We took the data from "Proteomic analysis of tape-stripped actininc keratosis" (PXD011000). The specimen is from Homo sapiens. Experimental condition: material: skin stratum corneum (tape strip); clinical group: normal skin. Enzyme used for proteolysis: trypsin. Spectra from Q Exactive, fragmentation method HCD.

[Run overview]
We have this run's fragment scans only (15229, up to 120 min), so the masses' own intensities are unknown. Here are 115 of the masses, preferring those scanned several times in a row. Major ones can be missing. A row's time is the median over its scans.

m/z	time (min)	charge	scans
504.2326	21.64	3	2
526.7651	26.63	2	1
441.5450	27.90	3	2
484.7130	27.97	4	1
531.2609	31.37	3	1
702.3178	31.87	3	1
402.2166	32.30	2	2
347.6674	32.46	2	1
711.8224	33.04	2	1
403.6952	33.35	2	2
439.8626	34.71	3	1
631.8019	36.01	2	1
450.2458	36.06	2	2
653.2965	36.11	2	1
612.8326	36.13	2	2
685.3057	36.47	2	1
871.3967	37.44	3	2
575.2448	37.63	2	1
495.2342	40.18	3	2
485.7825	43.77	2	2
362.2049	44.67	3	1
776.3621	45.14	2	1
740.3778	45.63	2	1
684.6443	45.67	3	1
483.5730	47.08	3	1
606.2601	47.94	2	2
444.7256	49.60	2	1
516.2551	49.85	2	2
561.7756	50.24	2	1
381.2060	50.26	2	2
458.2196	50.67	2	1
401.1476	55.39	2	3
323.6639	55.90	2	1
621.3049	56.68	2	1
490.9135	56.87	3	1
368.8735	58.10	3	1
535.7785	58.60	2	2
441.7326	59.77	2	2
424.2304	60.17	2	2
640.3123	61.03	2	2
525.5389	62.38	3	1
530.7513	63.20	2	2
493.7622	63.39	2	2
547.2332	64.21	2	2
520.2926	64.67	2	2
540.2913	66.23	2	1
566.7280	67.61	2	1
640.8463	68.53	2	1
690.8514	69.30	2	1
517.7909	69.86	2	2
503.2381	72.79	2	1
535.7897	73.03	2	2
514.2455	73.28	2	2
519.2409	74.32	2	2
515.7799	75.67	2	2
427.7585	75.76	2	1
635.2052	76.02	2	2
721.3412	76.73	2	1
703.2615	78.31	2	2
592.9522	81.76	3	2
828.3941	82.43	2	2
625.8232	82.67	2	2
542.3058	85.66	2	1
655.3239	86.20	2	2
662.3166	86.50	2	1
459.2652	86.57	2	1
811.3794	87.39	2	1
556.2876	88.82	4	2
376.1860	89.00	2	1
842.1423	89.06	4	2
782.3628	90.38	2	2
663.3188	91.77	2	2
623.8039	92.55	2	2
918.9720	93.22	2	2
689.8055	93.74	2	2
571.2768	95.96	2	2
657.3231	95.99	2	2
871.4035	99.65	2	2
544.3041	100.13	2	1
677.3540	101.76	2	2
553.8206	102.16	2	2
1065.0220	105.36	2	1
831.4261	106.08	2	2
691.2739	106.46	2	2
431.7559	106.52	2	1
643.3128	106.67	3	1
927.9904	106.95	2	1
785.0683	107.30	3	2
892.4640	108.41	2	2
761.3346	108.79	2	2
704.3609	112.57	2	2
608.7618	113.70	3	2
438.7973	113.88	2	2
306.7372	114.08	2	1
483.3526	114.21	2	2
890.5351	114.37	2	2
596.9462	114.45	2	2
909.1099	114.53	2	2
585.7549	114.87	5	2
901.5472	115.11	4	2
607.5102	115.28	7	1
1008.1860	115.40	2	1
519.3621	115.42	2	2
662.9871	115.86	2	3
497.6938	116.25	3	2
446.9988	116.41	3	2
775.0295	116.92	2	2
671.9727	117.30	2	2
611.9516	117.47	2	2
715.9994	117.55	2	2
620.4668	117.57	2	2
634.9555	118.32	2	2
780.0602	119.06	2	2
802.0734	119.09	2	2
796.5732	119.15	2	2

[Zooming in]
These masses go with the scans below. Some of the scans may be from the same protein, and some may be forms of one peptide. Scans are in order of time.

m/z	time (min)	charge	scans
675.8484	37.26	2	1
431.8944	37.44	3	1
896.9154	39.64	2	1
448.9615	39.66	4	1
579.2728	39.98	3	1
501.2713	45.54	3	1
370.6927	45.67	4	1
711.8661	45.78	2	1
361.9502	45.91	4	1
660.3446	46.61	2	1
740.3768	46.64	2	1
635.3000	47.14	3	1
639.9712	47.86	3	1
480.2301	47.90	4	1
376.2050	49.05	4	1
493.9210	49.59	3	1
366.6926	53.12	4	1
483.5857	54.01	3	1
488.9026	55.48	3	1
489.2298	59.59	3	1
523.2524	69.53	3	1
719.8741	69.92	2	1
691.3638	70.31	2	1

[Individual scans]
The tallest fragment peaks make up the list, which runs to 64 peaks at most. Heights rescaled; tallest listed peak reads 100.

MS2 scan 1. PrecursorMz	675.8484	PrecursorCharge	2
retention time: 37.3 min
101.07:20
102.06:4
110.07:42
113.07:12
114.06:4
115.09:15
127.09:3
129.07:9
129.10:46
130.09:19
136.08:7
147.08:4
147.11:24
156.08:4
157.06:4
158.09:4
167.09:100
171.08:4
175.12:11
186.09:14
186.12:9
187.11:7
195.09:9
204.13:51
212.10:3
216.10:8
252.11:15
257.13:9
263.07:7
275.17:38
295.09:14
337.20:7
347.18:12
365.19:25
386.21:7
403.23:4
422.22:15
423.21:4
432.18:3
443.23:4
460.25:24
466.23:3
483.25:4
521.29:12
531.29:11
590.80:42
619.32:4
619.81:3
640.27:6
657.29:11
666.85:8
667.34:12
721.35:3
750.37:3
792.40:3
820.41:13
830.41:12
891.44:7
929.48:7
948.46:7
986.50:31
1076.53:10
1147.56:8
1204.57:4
Sequence: LGH(+57.02)GVNNAAGQAGK, probability 65%; (+57.02)-LGHGVNNAAGQAGK, probability 10%
Same sequence; the site is what is uncertain.
Protein: a variant or close relative of Suprabasin (SBSN, Q6UWP8), if the peptide is right
Peak annotations, assuming the first: 101.07: immonium Q, 110.07: immonium H, 129.07: AG internal, 129.10: y1-18, 130.09: y1-17, 147.11: y1, 158.09: NA-28 internal, 186.09: NA internal, 186.12: y2-18, 187.11: y2-17, 204.13: y2, 252.11: GH(+57.02) internal, 257.13: NAA internal, 275.17: y3, 337.20: a3, 347.18: b3-18, 365.19: b3, 386.21: y4-17, 403.23: y4, 422.22: b4, 443.23: y5-17, 460.25: y5, 466.23: b10-17^2+, 521.29: b5, 531.29: y6, 590.80: y12^2+, 619.32: y13^2+, 666.85: precursor-18^2+, 667.34: precursor-17^2+, 820.41: b8, 830.41: y9, 891.44: b9, 929.48: y10, 948.46: b10, 986.50: y11, 1076.53: b11, 1147.56: b12, 1204.57: b13

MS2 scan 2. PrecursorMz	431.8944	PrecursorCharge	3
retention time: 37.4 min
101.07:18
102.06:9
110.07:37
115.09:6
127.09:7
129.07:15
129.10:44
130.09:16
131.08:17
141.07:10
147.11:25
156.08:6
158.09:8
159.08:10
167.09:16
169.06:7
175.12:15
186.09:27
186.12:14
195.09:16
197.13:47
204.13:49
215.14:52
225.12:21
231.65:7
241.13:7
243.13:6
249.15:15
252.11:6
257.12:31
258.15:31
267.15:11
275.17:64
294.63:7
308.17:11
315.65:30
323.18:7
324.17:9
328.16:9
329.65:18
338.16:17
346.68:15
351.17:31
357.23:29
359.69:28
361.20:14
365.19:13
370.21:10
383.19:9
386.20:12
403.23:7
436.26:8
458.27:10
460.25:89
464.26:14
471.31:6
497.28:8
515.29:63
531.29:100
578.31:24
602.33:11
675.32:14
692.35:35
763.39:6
Sequence: LGHGVNNAAGQAGK, probability 99%
Protein: a variant or close relative of Suprabasin (SBSN, Q6UWP8)
Peak annotations: 101.07: immonium Q, 110.07: immonium H, 129.07: AG internal, 129.10: y1-18, 130.09: y1-17, 147.11: y1, 158.09: NA-28 internal, 167.09: GH-28 internal, 186.09: NA internal, 186.12: y2-18, 195.09: GH internal, 204.13: y2, 252.11: GHG internal, 257.12: NAA internal, 275.17: y3, 308.17: b3, 328.16: VNN internal, 338.16: b7-17^2+, 346.68: b7^2+, 386.20: y4-17, 403.23: y4, 436.26: a5, 460.25: y5, 464.26: b5, 531.29: y6, 578.31: b6, 602.33: y7, 675.32: b7-17, 692.35: b7, 763.39: b8

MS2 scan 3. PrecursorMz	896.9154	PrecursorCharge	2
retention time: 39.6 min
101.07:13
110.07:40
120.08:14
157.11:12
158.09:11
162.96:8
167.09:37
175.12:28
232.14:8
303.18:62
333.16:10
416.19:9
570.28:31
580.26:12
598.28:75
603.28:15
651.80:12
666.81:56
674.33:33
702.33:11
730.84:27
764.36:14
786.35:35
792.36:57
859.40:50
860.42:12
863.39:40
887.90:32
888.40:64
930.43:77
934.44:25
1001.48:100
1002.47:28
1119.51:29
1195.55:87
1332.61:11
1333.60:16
Sequence: FGQGAHH(+57.02)AAGQAGNEAGR, probability 90%
Protein: Suprabasin (SBSN, Q6UWP8)
Peak annotations: 101.07: immonium Q, 110.07: immonium H, 120.08: immonium F, 157.11: y1-18, 158.09: y1-17, 175.12: y1, 232.14: y2, 303.18: y3, 333.16: b3, 570.28: a6, 580.26: b6-18, 598.28: b6, 603.28: y6, 666.81: y13^2+, 674.33: y7, 702.33: y14^2+, 730.84: y15^2+, 764.36: a7, 786.35: y16-17^2+, 792.36: b7, 859.40: y9, 863.39: b8, 887.90: precursor-18^2+, 888.40: precursor-17^2+, 930.43: y10, 934.44: b9, 1001.48: y11, 1119.51: b11, 1195.55: y12, 1332.61: y13

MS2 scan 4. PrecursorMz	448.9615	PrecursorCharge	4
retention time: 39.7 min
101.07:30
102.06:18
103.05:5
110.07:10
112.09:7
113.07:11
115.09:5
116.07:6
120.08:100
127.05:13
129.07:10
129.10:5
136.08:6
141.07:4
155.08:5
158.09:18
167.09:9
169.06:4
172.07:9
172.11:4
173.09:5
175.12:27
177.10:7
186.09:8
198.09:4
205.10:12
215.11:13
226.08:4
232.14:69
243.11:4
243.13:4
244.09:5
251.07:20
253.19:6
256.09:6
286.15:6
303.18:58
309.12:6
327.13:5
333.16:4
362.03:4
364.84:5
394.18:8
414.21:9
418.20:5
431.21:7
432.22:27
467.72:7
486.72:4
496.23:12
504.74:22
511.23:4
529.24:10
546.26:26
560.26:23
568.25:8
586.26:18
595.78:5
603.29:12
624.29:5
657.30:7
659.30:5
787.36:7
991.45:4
Sequence: (+57.02)-FGQGAHHAAGQAGNEAGR, probability 30%; FGQGAHH(+57.02)AAGQAGNEAGR, probability 20%; FGQGAH(+57.02)HAAGQAGNEAGR, probability 20%
Same sequence; the site is what is uncertain.
Protein: Suprabasin (SBSN, Q6UWP8), if the peptide is right
Peak annotations, assuming the first: 101.07: immonium Q, 102.06: immonium E, 110.07: immonium H, 112.09: immonium R-17, 120.08: immonium F, 129.07: GA internal, 158.09: y1-17, 172.07: GN internal, 175.12: y1, 177.10: a1, 186.09: GQ internal, 205.10: b1, 215.11: y2-17, 226.08: NE-18 internal, 232.14: y2, 243.11: GQG internal, 244.09: NE internal, 286.15: y3-17, 303.18: y3, 394.18: QGAH internal, 414.21: y4-18, 432.22: y4, 467.72: b9^2+, 496.23: b10^2+, 529.24: y5-17, 546.26: y5, 560.26: b11^2+, 586.26: y6-17, 595.78: b12^2+, 603.29: y6, 624.29: b13^2+, 657.30: y7-17, 991.45: b10

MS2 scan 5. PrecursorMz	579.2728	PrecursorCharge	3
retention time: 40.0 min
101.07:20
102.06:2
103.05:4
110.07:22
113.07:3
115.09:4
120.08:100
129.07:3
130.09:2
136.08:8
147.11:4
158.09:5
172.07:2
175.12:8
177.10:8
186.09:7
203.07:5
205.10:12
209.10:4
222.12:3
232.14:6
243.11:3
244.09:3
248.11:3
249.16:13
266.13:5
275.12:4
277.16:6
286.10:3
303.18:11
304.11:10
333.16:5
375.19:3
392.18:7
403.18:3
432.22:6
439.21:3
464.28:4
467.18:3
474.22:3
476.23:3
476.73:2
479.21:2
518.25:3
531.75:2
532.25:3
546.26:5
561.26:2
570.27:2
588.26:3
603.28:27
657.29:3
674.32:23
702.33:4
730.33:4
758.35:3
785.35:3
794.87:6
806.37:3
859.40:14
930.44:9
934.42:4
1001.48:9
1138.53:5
Compared with scan 3, the neutral mass is about 57.02 Da lighter. Recurring here: scan 3's y1, y2, y3, y6, y7, y9, y10 and y11. Shifted by that mass, divided by the ion's charge: scan 3's b8 to 806.37, y12 to 1138.53, y15^2+ to 702.33.
Sequence: FGQGAHHAAGQAGNEAGR, probability 99%
Protein: Suprabasin (SBSN, Q6UWP8)
Peak annotations: 101.07: immonium Q, 102.06: immonium E, 110.07: immonium H, 120.08: immonium F, 129.07: GA internal, 158.09: y1-17, 172.07: GN internal, 175.12: y1, 177.10: a2, 186.09: GQ internal, 205.10: b2, 209.10: AH internal, 232.14: y2, 243.11: GQG internal, 244.09: NE internal, 266.13: GAH internal, 275.12: HH internal, 303.18: y3, 333.16: b3, 403.18: GAHH internal, 432.22: y4, 439.21: b9^2+, 531.75: b11^2+, 532.25: b11^2+ 13C, 546.26: y5, 561.26: y12-17^2+, 603.28: y6, 657.29: y7-17, 674.32: y7, 702.33: y15^2+, 785.35: y8-17, 794.87: y17^2+, 806.37: b8, 859.40: y9, 930.44: y10, 934.42: b10, 1001.48: y11, 1138.53: y12

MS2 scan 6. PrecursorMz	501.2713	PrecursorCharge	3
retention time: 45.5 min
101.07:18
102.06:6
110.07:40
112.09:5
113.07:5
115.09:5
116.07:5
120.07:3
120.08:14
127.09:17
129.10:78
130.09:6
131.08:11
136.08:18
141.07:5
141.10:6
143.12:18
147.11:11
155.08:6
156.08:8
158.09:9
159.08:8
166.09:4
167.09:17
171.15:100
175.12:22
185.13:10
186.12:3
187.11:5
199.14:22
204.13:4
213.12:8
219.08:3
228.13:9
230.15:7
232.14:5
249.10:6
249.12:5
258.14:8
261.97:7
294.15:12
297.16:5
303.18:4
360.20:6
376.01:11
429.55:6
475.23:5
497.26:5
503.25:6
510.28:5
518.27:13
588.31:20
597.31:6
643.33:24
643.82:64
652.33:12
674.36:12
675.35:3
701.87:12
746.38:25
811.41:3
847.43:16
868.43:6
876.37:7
Sequence: VVQGLHH(+57.02)GVSQAGR, probability 60%; VVQGLH(+57.02)HGVSQAGR, probability 15%
Same sequence; the site is what is uncertain.
Protein: Suprabasin (SBSN, Q6UWP8), if the peptide is right
Peak annotations, assuming the first: 101.07: immonium Q, 110.07: immonium H, 112.09: immonium R-17, 158.09: y1-17, 171.15: a2, 175.12: y1, 187.11: VS internal, 199.14: b2, 228.13: VQ internal, 232.14: y2, 303.18: y3, 503.25: y9^2+, 518.27: y5, 588.31: y11^2+, 643.33: y12-18^2+, 643.82: y12-17^2+, 652.33: y12^2+, 674.36: y7, 701.87: y13^2+, 868.43: y8

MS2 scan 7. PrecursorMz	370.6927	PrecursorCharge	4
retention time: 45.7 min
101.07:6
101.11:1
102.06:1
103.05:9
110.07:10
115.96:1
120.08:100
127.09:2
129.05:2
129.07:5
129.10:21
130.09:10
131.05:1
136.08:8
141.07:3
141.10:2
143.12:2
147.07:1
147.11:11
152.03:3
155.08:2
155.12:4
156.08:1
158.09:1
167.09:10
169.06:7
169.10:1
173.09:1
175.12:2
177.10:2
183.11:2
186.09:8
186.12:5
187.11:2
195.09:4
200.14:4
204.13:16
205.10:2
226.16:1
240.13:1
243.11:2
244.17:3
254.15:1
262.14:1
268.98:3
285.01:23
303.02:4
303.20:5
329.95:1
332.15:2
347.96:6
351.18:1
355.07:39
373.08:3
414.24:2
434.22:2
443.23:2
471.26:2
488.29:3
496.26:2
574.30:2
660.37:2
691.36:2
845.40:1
Sequence: FGQGVHH(+57.02)TAGQVGK, probability 35%; FGQGVH(+57.02)HTAGQVGK, probability 35%
Same sequence; the site is what is uncertain.
Protein: Suprabasin (SBSN, Q6UWP8), if the peptide is right
Peak annotations, assuming the first: 101.07: immonium Q, 101.11: immonium K, 110.07: immonium H, 120.08: immonium F, 129.07: AG internal, 129.10: y1-18, 130.09: y1-17, 147.11: y1, 155.08: TA-18 internal, 158.09: GQ-28 internal, 173.09: TA internal, 177.10: a2, 186.09: GQ internal, 186.12: y2-18, 187.11: y2-17, 204.13: y2, 205.10: b2, 243.11: GQG internal, 303.20: y3, 332.15: HH(+57.02) internal, 471.26: y5-17, 496.26: y9^2+, 574.30: y11^2+, 660.37: y7

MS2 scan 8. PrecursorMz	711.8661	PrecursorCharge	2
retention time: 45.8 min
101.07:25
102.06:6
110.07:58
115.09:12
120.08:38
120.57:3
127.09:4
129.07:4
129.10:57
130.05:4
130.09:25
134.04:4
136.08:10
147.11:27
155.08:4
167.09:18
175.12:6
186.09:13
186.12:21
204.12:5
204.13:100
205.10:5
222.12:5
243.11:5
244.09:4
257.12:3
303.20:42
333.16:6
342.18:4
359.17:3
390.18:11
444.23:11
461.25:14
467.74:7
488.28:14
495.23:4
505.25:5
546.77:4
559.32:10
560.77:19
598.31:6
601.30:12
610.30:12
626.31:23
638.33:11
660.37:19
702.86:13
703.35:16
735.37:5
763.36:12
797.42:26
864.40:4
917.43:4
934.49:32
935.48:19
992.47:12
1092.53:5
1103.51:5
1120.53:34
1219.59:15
Sequence: FGQGVHHTAGQVGK, probability 99%
Protein: Suprabasin (SBSN, Q6UWP8)
Peak annotations: 101.07: immonium Q, 110.07: immonium H, 120.08: immonium F, 129.07: AG internal, 129.10: y1-18, 130.09: y1-17, 147.11: y1, 186.09: GQ internal, 186.12: y2-18, 204.13: y2, 205.10: b2, 243.11: GQG internal, 257.12: AGQ internal, 303.20: y3, 333.16: b3, 342.18: GQGV internal, 390.18: b4, 467.74: y9^2+, 488.28: y5, 559.32: y6, 560.77: b11^2+, 598.31: a6, 601.30: b12-18^2+, 610.30: b12^2+, 626.31: b6, 638.33: y13^2+, 660.37: y7, 702.86: precursor-18^2+, 703.35: precursor-17^2+, 735.37: a7, 763.36: b7, 797.42: y8, 864.40: b8, 917.43: b9-18, 934.49: y9, 992.47: b10, 1092.53: a11, 1103.51: b11-17, 1120.53: b11, 1219.59: b12

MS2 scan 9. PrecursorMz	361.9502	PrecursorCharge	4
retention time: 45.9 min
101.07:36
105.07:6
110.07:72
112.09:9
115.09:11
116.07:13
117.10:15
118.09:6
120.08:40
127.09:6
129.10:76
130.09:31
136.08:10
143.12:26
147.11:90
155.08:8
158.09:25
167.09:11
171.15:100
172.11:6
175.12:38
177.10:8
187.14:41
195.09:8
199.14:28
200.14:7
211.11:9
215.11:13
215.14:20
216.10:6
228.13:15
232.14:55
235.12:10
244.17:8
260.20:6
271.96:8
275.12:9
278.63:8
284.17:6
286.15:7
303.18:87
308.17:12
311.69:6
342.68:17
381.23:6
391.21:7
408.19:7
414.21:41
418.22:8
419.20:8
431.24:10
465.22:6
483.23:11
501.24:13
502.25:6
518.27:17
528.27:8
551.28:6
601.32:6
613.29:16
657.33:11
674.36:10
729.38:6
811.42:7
Sequence: VVQGLHHGVSQAGR, probability 99%
Protein: Suprabasin (SBSN, Q6UWP8)
Peak annotations: 101.07: immonium Q, 110.07: immonium H, 112.09: immonium R-17, 158.09: y1-17, 167.09: HG-28 internal, 171.15: a2, 175.12: y1, 195.09: HG internal, 199.14: b2, 200.14: VQ-28 internal, 215.11: y2-17, 216.10: SQ internal, 228.13: VQ internal, 232.14: y2, 275.12: HH internal, 286.15: y3-17, 303.18: y3, 308.17: GLH internal, 414.21: y4-17, 431.24: y4, 501.24: y5-17, 518.27: y5, 551.28: y11-17^2+, 657.33: y7-17, 674.36: y7, 811.42: y8

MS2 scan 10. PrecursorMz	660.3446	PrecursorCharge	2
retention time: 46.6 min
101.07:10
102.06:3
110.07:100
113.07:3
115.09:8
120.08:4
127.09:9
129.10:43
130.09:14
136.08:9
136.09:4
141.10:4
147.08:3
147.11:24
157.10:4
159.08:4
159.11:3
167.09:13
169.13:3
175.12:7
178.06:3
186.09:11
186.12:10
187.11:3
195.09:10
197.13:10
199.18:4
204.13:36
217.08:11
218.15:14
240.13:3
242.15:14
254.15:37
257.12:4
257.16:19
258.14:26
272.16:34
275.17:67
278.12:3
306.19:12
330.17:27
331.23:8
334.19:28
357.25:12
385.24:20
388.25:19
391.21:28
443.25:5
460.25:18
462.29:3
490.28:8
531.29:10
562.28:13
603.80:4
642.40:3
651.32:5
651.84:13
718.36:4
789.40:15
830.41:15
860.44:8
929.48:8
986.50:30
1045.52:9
Against scan 2, the neutral mass is about 26.01 Da heavier. The peaks in common include scan 2's y1, y2, y3, y5 and y6. Moved by the same mass: scan 2's b3 to 334.19, b5 to 490.28, b7 to 718.36, b8 to 789.40.
Sequence: (+26.02)-LGHGVNNAAGQAGK, probability 80%
Protein: a variant or close relative of Suprabasin (SBSN, Q6UWP8), if the peptide is right
Peak annotations: 101.07: immonium Q, 110.07: immonium H, 129.10: y1-18, 130.09: y1-17, 147.11: y1, 157.10: GV internal, 167.09: GH-28 internal, 169.13: a2, 186.09: NA internal, 186.12: y2-18, 187.11: y2-17, 195.09: GH internal, 197.13: b2, 204.13: y2, 257.12: NAA internal, 257.16: y3-18, 258.14: y3-17, 275.17: y3, 306.19: a3, 334.19: b3, 391.21: b4, 460.25: y5, 462.29: a5, 490.28: b5, 531.29: y6, 562.28: y12^2+, 651.84: precursor-17^2+, 718.36: b7, 789.40: b8, 830.41: y9, 860.44: b9, 929.48: y10, 986.50: y11, 1045.52: b11

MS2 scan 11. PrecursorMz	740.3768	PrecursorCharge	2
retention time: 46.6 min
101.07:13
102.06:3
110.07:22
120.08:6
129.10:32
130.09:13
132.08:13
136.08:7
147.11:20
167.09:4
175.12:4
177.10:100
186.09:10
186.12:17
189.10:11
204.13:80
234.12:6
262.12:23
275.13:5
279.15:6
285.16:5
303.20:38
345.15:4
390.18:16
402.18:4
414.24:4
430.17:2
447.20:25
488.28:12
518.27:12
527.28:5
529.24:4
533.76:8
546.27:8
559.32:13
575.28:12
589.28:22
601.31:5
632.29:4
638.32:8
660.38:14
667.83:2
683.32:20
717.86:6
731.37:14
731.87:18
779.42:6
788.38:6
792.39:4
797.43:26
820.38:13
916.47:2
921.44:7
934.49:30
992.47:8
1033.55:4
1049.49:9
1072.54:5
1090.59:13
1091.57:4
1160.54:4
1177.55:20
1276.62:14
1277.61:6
Compared with scan 8, the neutral mass is about 57.02 Da heavier. Recurring here: scan 8's y2, y3, y5, y6, y7, y8, y9 and y13^2+. Moved by the same mass: that scan's b2 to 262.12, b3 to 390.18, b4 to 447.20, b6 to 683.32, b7 to 820.38.
Sequence: (+57.02)-FGQGVHHTAGQVGK, probability 90%
Protein: Suprabasin (SBSN, Q6UWP8)
Peak annotations: 101.07: immonium Q, 110.07: immonium H, 120.08: immonium F, 129.10: y1-18, 130.09: y1-17, 147.11: y1, 177.10: a1, 186.09: GQ internal, 186.12: y2-18, 204.13: y2, 234.12: a2, 262.12: b2, 275.13: HH internal, 285.16: QGV internal, 303.20: y3, 390.18: b3, 402.18: b7-17^2+, 414.24: y4-17, 430.17: b4-17, 447.20: b4, 488.28: y5, 518.27: a5, 529.24: b5-17, 546.27: b5, 559.32: y6, 589.28: b11^2+, 601.31: y12-17^2+, 638.32: y13^2+, 660.38: y7, 683.32: b6, 731.37: precursor-18^2+, 731.87: precursor-17^2+, 779.42: y8-18, 792.39: a7, 797.43: y8, 820.38: b7, 916.47: y9-18, 921.44: b8, 934.49: y9, 992.47: b9, 1033.55: y10, 1049.49: b10, 1090.59: y11, 1160.54: b11-17, 1177.55: b11, 1276.62: b12

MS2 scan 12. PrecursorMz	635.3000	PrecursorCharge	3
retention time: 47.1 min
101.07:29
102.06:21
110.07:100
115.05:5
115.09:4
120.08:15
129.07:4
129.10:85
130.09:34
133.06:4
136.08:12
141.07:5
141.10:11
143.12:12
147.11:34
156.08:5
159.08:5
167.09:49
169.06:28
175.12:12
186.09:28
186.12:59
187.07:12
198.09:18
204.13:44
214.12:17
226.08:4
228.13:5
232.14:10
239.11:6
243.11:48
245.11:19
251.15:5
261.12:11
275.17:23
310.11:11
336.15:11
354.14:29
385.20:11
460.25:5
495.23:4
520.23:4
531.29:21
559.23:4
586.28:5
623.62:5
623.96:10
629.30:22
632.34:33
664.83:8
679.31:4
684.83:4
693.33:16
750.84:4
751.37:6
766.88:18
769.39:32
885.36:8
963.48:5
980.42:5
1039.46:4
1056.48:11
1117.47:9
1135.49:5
Sequence: (+43.01)-EAGQFGHDIHHTAGQAGK, probability 85%
Protein: Suprabasin (SBSN, Q6UWP8)
Peak annotations: 101.07: immonium Q, 102.06: immonium E, 110.07: immonium H, 120.08: immonium F, 129.10: y1-18, 130.09: y1-17, 147.11: y1, 186.12: y2-18, 204.13: y2, 226.08: b2-18, 275.17: y3, 310.11: GHD internal, 385.20: y8^2+, 460.25: y5, 531.29: y6, 629.30: precursor-18^3+, 632.34: y7, 664.83: y13^2+, 769.39: y8, 885.36: b8, 980.42: b9-18, 1117.47: b10-18, 1135.49: b10

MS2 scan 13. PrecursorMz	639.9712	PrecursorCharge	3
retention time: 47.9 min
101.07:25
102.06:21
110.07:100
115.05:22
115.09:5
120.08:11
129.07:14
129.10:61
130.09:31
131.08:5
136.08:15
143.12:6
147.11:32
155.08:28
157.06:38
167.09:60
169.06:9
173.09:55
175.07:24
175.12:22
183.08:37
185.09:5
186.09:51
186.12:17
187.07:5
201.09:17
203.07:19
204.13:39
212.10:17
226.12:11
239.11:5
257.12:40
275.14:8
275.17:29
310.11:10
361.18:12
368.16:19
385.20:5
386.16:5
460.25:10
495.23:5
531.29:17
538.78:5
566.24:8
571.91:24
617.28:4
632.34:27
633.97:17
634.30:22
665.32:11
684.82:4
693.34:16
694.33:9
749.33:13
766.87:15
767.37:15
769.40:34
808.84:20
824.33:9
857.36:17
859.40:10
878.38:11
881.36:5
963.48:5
Relative to scan 12, the neutral mass is about 14.01 Da heavier. Shared peaks include that scan's y1, y2, y3, y5, y6, y7, y8 and y8^2+.
Sequence: EAGQFGHDIH(+57.02)HTAGQAGK, probability 85%
Protein: Suprabasin (SBSN, Q6UWP8)
Peak annotations: 101.07: immonium Q, 102.06: a1, 110.07: immonium H, 120.08: immonium F, 129.07: AG internal, 129.10: y1-18, 130.09: y1-17, 147.11: y1, 173.09: a2, 183.08: b2-18, 186.09: GQ internal, 186.12: y2-18, 201.09: b2, 204.13: y2, 239.11: HT internal, 257.12: AGQ internal, 275.17: y3, 310.11: GHD internal, 368.16: b4-18, 385.20: y8^2+, 460.25: y5, 531.29: y6, 538.78: y10^2+, 632.34: y7, 633.97: precursor-18^3+, 634.30: precursor-17^3+, 684.82: y13-17^2+, 693.34: y13^2+, 749.33: b14-18^2+, 766.87: y14^2+, 767.37: y14^2+ 13C, 769.40: y8, 824.33: b8-18, 859.40: y16^2+, 963.48: y9

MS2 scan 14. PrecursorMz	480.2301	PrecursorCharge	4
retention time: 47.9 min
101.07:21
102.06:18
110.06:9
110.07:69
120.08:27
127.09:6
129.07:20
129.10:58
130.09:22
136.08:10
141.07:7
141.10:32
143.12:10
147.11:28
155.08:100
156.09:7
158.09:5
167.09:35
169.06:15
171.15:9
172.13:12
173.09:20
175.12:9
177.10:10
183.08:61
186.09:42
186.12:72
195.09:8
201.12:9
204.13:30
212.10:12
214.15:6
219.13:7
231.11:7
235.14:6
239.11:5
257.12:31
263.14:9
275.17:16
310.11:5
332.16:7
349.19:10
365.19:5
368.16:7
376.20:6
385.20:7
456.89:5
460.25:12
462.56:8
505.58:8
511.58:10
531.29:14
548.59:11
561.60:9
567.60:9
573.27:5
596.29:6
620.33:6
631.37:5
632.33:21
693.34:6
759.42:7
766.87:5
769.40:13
Same neutral mass as scan 13, in a different charge state and at about the same time. The peaks in common include scan 13's y3, y5, y6, y7, y8, y8^2+, y13^2+ and y14^2+.
Sequence: EAGQFGHDIH(+57.02)HTAGQAGK, probability 55%; EAGQFGH(+57.02)DIHHTAGQAGK, probability 10%; EAGQFGHD(+57.02)IHHTAGQAGK, probability 5%
Same sequence; the site is what is uncertain.
Protein: Suprabasin (SBSN, Q6UWP8), if the peptide is right
Peak annotations, assuming the first: 101.07: immonium Q, 102.06: a1, 110.07: immonium H, 120.08: immonium F, 129.10: y1-18, 130.09: y1-17, 147.11: y1, 173.09: a2, 183.08: b2-18, 186.12: y2-18, 204.13: y2, 257.12: AGQ internal, 275.17: y3, 310.11: GHD internal, 368.16: b4-18, 376.20: y8-18^2+, 385.20: y8^2+, 460.25: y5, 462.56: y13^3+, 511.58: y14^3+, 531.29: y6, 573.27: y16^3+, 596.29: y11^2+, 632.33: y7, 693.34: y13^2+, 766.87: y14^2+, 769.40: y8

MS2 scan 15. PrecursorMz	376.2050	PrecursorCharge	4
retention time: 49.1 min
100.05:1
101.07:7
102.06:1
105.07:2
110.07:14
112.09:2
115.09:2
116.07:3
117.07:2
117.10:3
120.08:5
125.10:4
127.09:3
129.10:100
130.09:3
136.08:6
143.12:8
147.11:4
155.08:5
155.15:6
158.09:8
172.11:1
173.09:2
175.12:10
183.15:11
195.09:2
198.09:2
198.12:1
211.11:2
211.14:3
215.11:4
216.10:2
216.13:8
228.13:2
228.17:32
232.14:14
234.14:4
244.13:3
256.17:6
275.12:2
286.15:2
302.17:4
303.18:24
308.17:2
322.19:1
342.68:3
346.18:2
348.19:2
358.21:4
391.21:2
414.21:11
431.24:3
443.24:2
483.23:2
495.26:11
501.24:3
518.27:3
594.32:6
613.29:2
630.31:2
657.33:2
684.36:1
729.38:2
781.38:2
Compared with scan 9, this peptide measures about 57.02 Da heavier. The peaks in common include that scan's y1, y2, y3, y4 and y5. Moved by the same mass: scan 9's b2 to 256.17.
Sequence: (+57.02)-VVQGLHHGVSQAGR, probability 70%
Protein: Suprabasin (SBSN, Q6UWP8), if the peptide is right
Peak annotations: 101.07: immonium Q, 110.07: immonium H, 112.09: immonium R-17, 129.10: a1, 158.09: y1-17, 175.12: y1, 195.09: HG internal, 198.09: SQ-18 internal, 215.11: y2-17, 216.10: SQ internal, 228.13: VQ internal, 228.17: a2, 232.14: y2, 244.13: GVS internal, 256.17: b2, 275.12: HH internal, 286.15: y3-17, 303.18: y3, 308.17: GLH internal, 414.21: y4-17, 431.24: y4, 443.24: b8^2+, 501.24: y5-17, 518.27: y5, 657.33: y7-17

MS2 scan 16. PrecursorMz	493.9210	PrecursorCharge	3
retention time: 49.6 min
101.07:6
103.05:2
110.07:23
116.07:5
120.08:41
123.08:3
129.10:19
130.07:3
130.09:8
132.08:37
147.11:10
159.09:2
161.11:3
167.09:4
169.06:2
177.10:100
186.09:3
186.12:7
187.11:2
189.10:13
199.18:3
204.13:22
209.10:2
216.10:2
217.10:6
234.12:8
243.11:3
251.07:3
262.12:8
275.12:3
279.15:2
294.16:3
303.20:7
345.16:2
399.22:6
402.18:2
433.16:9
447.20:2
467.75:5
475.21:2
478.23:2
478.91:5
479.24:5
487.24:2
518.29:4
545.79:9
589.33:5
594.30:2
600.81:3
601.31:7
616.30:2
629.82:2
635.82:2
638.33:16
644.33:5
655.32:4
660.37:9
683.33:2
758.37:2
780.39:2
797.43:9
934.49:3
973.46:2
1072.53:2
Sequence: (+57.02)-FGQGVHHAASQVGK, probability 85%
Protein: Suprabasin (SBSN, Q6UWP8)
Peak annotations: 101.07: immonium Q, 110.07: immonium H, 120.08: immonium F, 129.10: y1-18, 130.09: y1-17, 147.11: y1, 177.10: a1, 186.09: GQ internal, 186.12: y2-18, 187.11: y2-17, 204.13: y2, 209.10: HA internal, 216.10: SQ internal, 234.12: a2, 243.11: GQG internal, 262.12: b2, 275.12: HH internal, 294.16: GVH internal, 303.20: y3, 399.22: y8^2+, 447.20: b4, 467.75: y9^2+, 518.29: y5, 545.79: y11^2+, 589.33: y6, 600.81: y12-18^2+, 601.31: y12-17^2+, 638.33: y13^2+, 660.37: y7, 683.33: b6, 797.43: y8, 934.49: y9

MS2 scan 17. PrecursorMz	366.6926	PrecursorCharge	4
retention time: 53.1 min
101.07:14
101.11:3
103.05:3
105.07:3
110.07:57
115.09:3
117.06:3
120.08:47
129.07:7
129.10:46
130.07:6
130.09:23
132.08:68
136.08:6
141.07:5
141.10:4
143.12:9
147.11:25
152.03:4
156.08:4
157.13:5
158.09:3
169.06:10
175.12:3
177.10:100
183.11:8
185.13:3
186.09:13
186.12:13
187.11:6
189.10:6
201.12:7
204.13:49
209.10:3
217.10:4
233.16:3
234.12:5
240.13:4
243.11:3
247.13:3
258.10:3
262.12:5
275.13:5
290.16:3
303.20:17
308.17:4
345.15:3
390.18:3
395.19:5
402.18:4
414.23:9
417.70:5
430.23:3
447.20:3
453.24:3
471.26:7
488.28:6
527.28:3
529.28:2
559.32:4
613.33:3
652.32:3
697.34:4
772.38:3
Sequence: (+57.02)-FGQGIHHAAGQVGK, probability 75%
Protein: Suprabasin (SBSN, Q6UWP8), if the peptide is right
Peak annotations: 101.07: immonium Q, 101.11: immonium K, 110.07: immonium H, 120.08: immonium F, 129.07: AG internal, 129.10: y1-18, 130.09: y1-17, 147.11: y1, 158.09: GQ-28 internal, 177.10: a1, 186.09: GQ internal, 186.12: y2-18, 187.11: y2-17, 204.13: y2, 209.10: HA internal, 234.12: a2, 243.11: GQG internal, 247.13: HH-28 internal, 262.12: b2, 275.13: HH internal, 303.20: y3, 308.17: GIH internal, 390.18: b3, 414.23: y4-17, 417.70: b7^2+, 447.20: b4, 471.26: y5-17, 488.28: y5, 529.28: y11-17^2+, 559.32: y6, 613.33: y7-17, 697.34: b6

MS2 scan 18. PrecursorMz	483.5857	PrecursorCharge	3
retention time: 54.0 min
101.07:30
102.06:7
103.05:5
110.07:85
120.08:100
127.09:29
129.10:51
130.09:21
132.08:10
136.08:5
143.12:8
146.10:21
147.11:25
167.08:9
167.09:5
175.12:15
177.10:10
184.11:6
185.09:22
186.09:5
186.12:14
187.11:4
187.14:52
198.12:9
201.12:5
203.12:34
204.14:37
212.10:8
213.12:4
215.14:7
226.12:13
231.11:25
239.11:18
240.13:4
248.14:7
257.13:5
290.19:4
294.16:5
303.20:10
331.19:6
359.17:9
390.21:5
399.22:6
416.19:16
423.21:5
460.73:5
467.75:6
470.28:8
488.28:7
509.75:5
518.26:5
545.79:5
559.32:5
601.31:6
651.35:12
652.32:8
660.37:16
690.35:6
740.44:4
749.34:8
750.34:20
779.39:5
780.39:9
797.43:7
Against scan 8, the neutral mass is about 26.02 Da heavier. The peaks in common include scan 8's y1, y2, y3, y5, y6, y7, y8 and y9^2+. Moved by the same mass: that scan's b2 to 231.11, b3 to 359.17, b4 to 416.19, b6 to 652.32.
Sequence: (+26.02)-FGQGVHHTAGQVGK, probability 80%
Protein: Suprabasin (SBSN, Q6UWP8), if the peptide is right
Peak annotations: 101.07: immonium Q, 110.07: immonium H, 120.08: immonium F, 129.10: y1-18, 130.09: y1-17, 146.10: a1, 147.11: y1, 186.09: GQ internal, 186.12: y2-18, 187.11: y2-17, 203.12: a2, 204.14: y2, 231.11: b2, 239.11: HT internal, 257.13: AGQ internal, 294.16: GVH internal, 303.20: y3, 359.17: b3, 390.21: y8-18^2+, 399.22: y8^2+, 416.19: b4, 467.75: y9^2+, 488.28: y5, 509.75: b10^2+, 545.79: y11^2+, 559.32: y6, 601.31: y12-17^2+, 652.32: b6, 660.37: y7, 797.43: y8

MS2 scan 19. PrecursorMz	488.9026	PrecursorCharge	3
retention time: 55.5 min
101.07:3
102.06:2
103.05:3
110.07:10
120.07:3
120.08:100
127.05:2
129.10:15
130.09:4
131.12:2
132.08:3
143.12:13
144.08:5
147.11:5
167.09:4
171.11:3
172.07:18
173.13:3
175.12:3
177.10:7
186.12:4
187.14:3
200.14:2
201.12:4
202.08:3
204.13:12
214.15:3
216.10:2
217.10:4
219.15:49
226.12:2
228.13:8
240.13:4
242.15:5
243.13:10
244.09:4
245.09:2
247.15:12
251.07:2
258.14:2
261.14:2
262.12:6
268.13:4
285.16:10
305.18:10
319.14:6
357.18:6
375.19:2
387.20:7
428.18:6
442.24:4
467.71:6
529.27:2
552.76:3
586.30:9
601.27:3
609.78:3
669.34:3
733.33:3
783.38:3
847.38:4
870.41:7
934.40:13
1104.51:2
Sequence: VFNGLSNM(+15.99)GSHTGK, probability 99%
Protein: Suprabasin (SBSN, Q6UWP8)
Peak annotations: 110.07: immonium H, 120.08: immonium F, 129.10: y1-18, 130.09: y1-17, 143.12: GL-28 internal, 144.08: NG-28 internal, 147.11: y1, 171.11: GL internal, 172.07: NG internal, 173.13: LS-28 internal, 186.12: y2-18, 201.12: LS internal, 202.08: SN internal, 204.13: y2, 219.15: a2, 240.13: GLS-18 internal, 247.15: b2, 258.14: GLS internal, 262.12: FN internal, 285.16: NGL internal, 305.18: y3, 319.14: FNG internal, 442.24: y4, 467.71: y9^2+, 529.27: y5, 552.76: y11^2+, 586.30: y6, 601.27: y12-17^2+, 609.78: y12^2+, 669.34: y7-64, 733.33: y7, 783.38: y8-64, 847.38: y8, 870.41: y9-64, 934.40: y9, 1104.51: y11

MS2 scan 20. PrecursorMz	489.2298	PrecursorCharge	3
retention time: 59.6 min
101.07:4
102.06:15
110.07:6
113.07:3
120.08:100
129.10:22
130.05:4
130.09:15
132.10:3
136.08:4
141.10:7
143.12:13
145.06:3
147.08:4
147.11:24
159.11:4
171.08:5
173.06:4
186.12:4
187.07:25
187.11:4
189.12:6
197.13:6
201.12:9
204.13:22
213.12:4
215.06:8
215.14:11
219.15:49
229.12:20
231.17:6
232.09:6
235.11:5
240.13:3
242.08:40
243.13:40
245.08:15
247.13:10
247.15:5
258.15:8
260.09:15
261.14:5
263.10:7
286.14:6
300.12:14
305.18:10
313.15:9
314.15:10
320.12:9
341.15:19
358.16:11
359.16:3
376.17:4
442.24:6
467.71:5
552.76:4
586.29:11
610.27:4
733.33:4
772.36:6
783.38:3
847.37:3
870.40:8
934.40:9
Compared with scan 19, this peptide measures about 0.98 Da heavier. Recurring here: that scan's y3, y4, y6, y7, y8, y9, y9^2+ and y11^2+. Shifted by that mass, divided by the ion's charge: that scan's y12^2+ to 610.27.
Sequence: VFN(+0.98)GLSNM(+15.99)GSHTGK, probability 98%
Protein: Suprabasin (SBSN, Q6UWP8)
Peak annotations: 110.07: immonium H, 120.08: immonium F, 129.10: y1-18, 130.09: y1-17, 147.11: y1, 186.12: y2-18, 187.11: y2-17, 204.13: y2, 219.15: a2, 240.13: GLS-18 internal, 247.15: b2, 258.15: GLS internal, 305.18: y3, 320.12: FN(+0.98)G internal, 358.16: y7-18^2+, 442.24: y4, 467.71: y9^2+, 552.76: y11^2+, 586.29: y6, 610.27: y12^2+, 733.33: y7, 783.38: y8-64, 847.37: y8, 870.40: y9-64, 934.40: y9

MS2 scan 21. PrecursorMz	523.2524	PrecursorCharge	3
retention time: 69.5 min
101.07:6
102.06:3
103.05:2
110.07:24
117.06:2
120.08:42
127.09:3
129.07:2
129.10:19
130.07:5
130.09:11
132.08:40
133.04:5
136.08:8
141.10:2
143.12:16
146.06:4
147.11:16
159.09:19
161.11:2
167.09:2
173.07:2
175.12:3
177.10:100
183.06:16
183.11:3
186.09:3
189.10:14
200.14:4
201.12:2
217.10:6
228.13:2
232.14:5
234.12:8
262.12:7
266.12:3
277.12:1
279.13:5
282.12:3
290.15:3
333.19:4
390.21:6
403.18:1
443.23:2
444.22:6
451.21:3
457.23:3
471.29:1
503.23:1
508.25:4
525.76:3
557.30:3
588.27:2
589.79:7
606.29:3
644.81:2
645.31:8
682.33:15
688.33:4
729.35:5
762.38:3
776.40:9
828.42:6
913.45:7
Sequence: (+57.02)-FGQGAHHGLSEGWK, probability 85%
Protein: Suprabasin (SBSN, Q6UWP8)
Peak annotations: 101.07: immonium Q, 102.06: immonium E, 110.07: immonium H, 120.08: immonium F, 129.07: GA internal, 129.10: y1-18, 130.09: y1-17, 147.11: y1, 159.09: immonium W, 177.10: a1, 183.11: LS-18 internal, 186.09: GQ internal, 201.12: LS internal, 234.12: a2, 262.12: b2, 266.12: GAH internal, 333.19: y2, 390.21: y3, 403.18: GAHH internal, 457.23: y8^2+, 525.76: y9^2+, 589.79: y11^2+, 606.29: y5, 644.81: y12-18^2+, 645.31: y12-17^2+, 682.33: y13^2+, 776.40: y7, 913.45: y8

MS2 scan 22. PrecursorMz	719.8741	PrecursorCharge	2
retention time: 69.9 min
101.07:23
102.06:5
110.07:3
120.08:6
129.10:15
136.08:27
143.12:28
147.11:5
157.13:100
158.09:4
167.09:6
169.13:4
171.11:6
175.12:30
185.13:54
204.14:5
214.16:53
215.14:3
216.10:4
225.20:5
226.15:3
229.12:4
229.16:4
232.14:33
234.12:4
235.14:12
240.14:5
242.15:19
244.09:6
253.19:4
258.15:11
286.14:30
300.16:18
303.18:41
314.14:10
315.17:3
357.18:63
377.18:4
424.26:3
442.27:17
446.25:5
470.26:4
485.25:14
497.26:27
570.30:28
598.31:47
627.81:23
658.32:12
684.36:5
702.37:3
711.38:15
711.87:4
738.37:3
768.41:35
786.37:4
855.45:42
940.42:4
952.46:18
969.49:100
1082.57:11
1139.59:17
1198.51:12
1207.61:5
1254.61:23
Sequence: ALDGINSGITH(+57.02)AGR, probability 90%
Protein: Suprabasin (SBSN, Q6UWP8)
Peak annotations: 110.07: immonium H, 143.12: GI-28 internal, 157.13: a2, 158.09: y1-17, 171.11: GI internal, 175.12: y1, 185.13: b2, 215.14: IT internal, 229.12: LD internal, 232.14: y2, 240.14: SGI-18 internal, 258.15: SGI internal, 286.14: LDG internal, 300.16: b3, 303.18: y3, 315.17: INS internal, 357.18: b4, 442.27: a5, 470.26: b5, 485.25: y9^2+, 497.26: y4, 570.30: y11^2+, 598.31: y5, 627.81: y12^2+, 684.36: y13^2+, 711.38: y6, 768.41: y7, 855.45: y8, 952.46: y9-17, 969.49: y9, 1082.57: y10, 1139.59: y11, 1207.61: b12, 1254.61: y12

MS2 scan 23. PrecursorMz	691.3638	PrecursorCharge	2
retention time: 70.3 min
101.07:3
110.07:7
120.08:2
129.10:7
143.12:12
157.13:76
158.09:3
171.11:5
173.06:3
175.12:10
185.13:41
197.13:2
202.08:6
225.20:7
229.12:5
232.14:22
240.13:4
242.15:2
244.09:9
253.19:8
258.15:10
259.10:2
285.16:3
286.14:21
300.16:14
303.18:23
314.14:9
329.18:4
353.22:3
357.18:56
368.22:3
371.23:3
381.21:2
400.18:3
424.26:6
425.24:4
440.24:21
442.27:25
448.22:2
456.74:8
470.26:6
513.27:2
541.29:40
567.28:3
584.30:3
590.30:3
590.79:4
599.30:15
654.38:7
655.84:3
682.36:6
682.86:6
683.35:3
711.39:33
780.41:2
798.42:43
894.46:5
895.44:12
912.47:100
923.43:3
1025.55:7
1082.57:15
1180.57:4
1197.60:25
Against scan 22, this peptide measures about 57.02 Da lighter. Recurring here: scan 22's b2, b3, b4, b5, y1, y2 and y3. Moved by the same mass: that scan's y4 to 440.24, y5 to 541.29, y7 to 711.39, y8 to 798.42, y9 to 912.47.
Sequence: ALDGINSGITHAGR, probability 99%
Protein: Suprabasin (SBSN, Q6UWP8)
Peak annotations: 110.07: immonium H, 143.12: GI-28 internal, 157.13: a2, 158.09: y1-17, 171.11: GI internal, 173.06: DG internal, 175.12: y1, 185.13: b2, 202.08: NS internal, 229.12: LD internal, 232.14: y2, 240.13: SGI-18 internal, 258.15: SGI internal, 259.10: NSG internal, 285.16: GIN internal, 286.14: LDG internal, 300.16: b3, 303.18: y3, 329.18: a4, 357.18: b4, 400.18: DGIN internal, 440.24: y4, 442.27: a5, 448.22: y9-17^2+, 456.74: y9^2+, 470.26: b5, 513.27: y10^2+, 541.29: y5, 567.28: b6-17, 584.30: b6, 590.30: y12-18^2+, 590.79: y12-17^2+, 599.30: y12^2+, 655.84: y13^2+, 682.36: precursor-18^2+, 682.86: precursor-18^2+ 13C, 711.39: y7, 780.41: y8-18, 798.42: y8, 894.46: y9-18, 895.44: y9-17, 912.47: y9, 1025.55: y10, 1082.57: y11, 1180.57: y12-17, 1197.60: y12

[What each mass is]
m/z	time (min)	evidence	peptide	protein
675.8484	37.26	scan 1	LGH(+57.02)GVNNAAGQAGK (uncertain)	a variant or close relative of SBSN, if the peptide is right
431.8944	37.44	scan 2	LGHGVNNAAGQAGK	a variant or close relative of SBSN
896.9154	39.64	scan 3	FGQGAHH(+57.02)AAGQAGNEAGR	SBSN
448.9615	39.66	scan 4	(+57.02)-FGQGAHHAAGQAGNEAGR (only a guess)	SBSN, if the peptide is right
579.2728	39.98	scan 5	FGQGAHHAAGQAGNEAGR	SBSN
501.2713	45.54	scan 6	VVQGLHH(+57.02)GVSQAGR (uncertain)	SBSN, if the peptide is right
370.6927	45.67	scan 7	FGQGVHH(+57.02)TAGQVGK (only a guess)	SBSN, if the peptide is right
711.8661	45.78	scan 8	FGQGVHHTAGQVGK	SBSN
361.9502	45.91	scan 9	VVQGLHHGVSQAGR	SBSN
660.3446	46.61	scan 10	(+26.02)-LGHGVNNAAGQAGK (uncertain)	a variant or close relative of SBSN, if the peptide is right
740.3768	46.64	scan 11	(+57.02)-FGQGVHHTAGQVGK	SBSN
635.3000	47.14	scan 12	(+43.01)-EAGQFGHDIHHTAGQAGK	SBSN
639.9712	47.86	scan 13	EAGQFGHDIH(+57.02)HTAGQAGK	SBSN
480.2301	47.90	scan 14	EAGQFGHDIH(+57.02)HTAGQAGK (uncertain)	SBSN, if the peptide is right
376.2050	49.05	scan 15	(+57.02)-VVQGLHHGVSQAGR (uncertain)	SBSN, if the peptide is right
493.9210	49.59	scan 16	(+57.02)-FGQGVHHAASQVGK	SBSN
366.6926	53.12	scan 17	(+57.02)-FGQGIHHAAGQVGK (uncertain)	SBSN, if the peptide is right
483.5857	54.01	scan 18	(+26.02)-FGQGVHHTAGQVGK (uncertain)	SBSN, if the peptide is right
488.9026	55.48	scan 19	VFNGLSNM(+15.99)GSHTGK	SBSN
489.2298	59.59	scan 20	VFN(+0.98)GLSNM(+15.99)GSHTGK	SBSN
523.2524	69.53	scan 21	(+57.02)-FGQGAHHGLSEGWK	SBSN
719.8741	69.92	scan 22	ALDGINSGITH(+57.02)AGR	SBSN
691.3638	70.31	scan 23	ALDGINSGITHAGR	SBSN

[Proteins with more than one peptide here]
- Scans 2, 3, 5, 8, 9, 11, 12, 13, 16, 19, 20, 21, 22 and 23: 9 peptides of Suprabasin (SBSN, Q6UWP8) or of its close relatives. Scans 1, 4, 6, 7, 10, 14, 15, 17 and 18 may belong here too.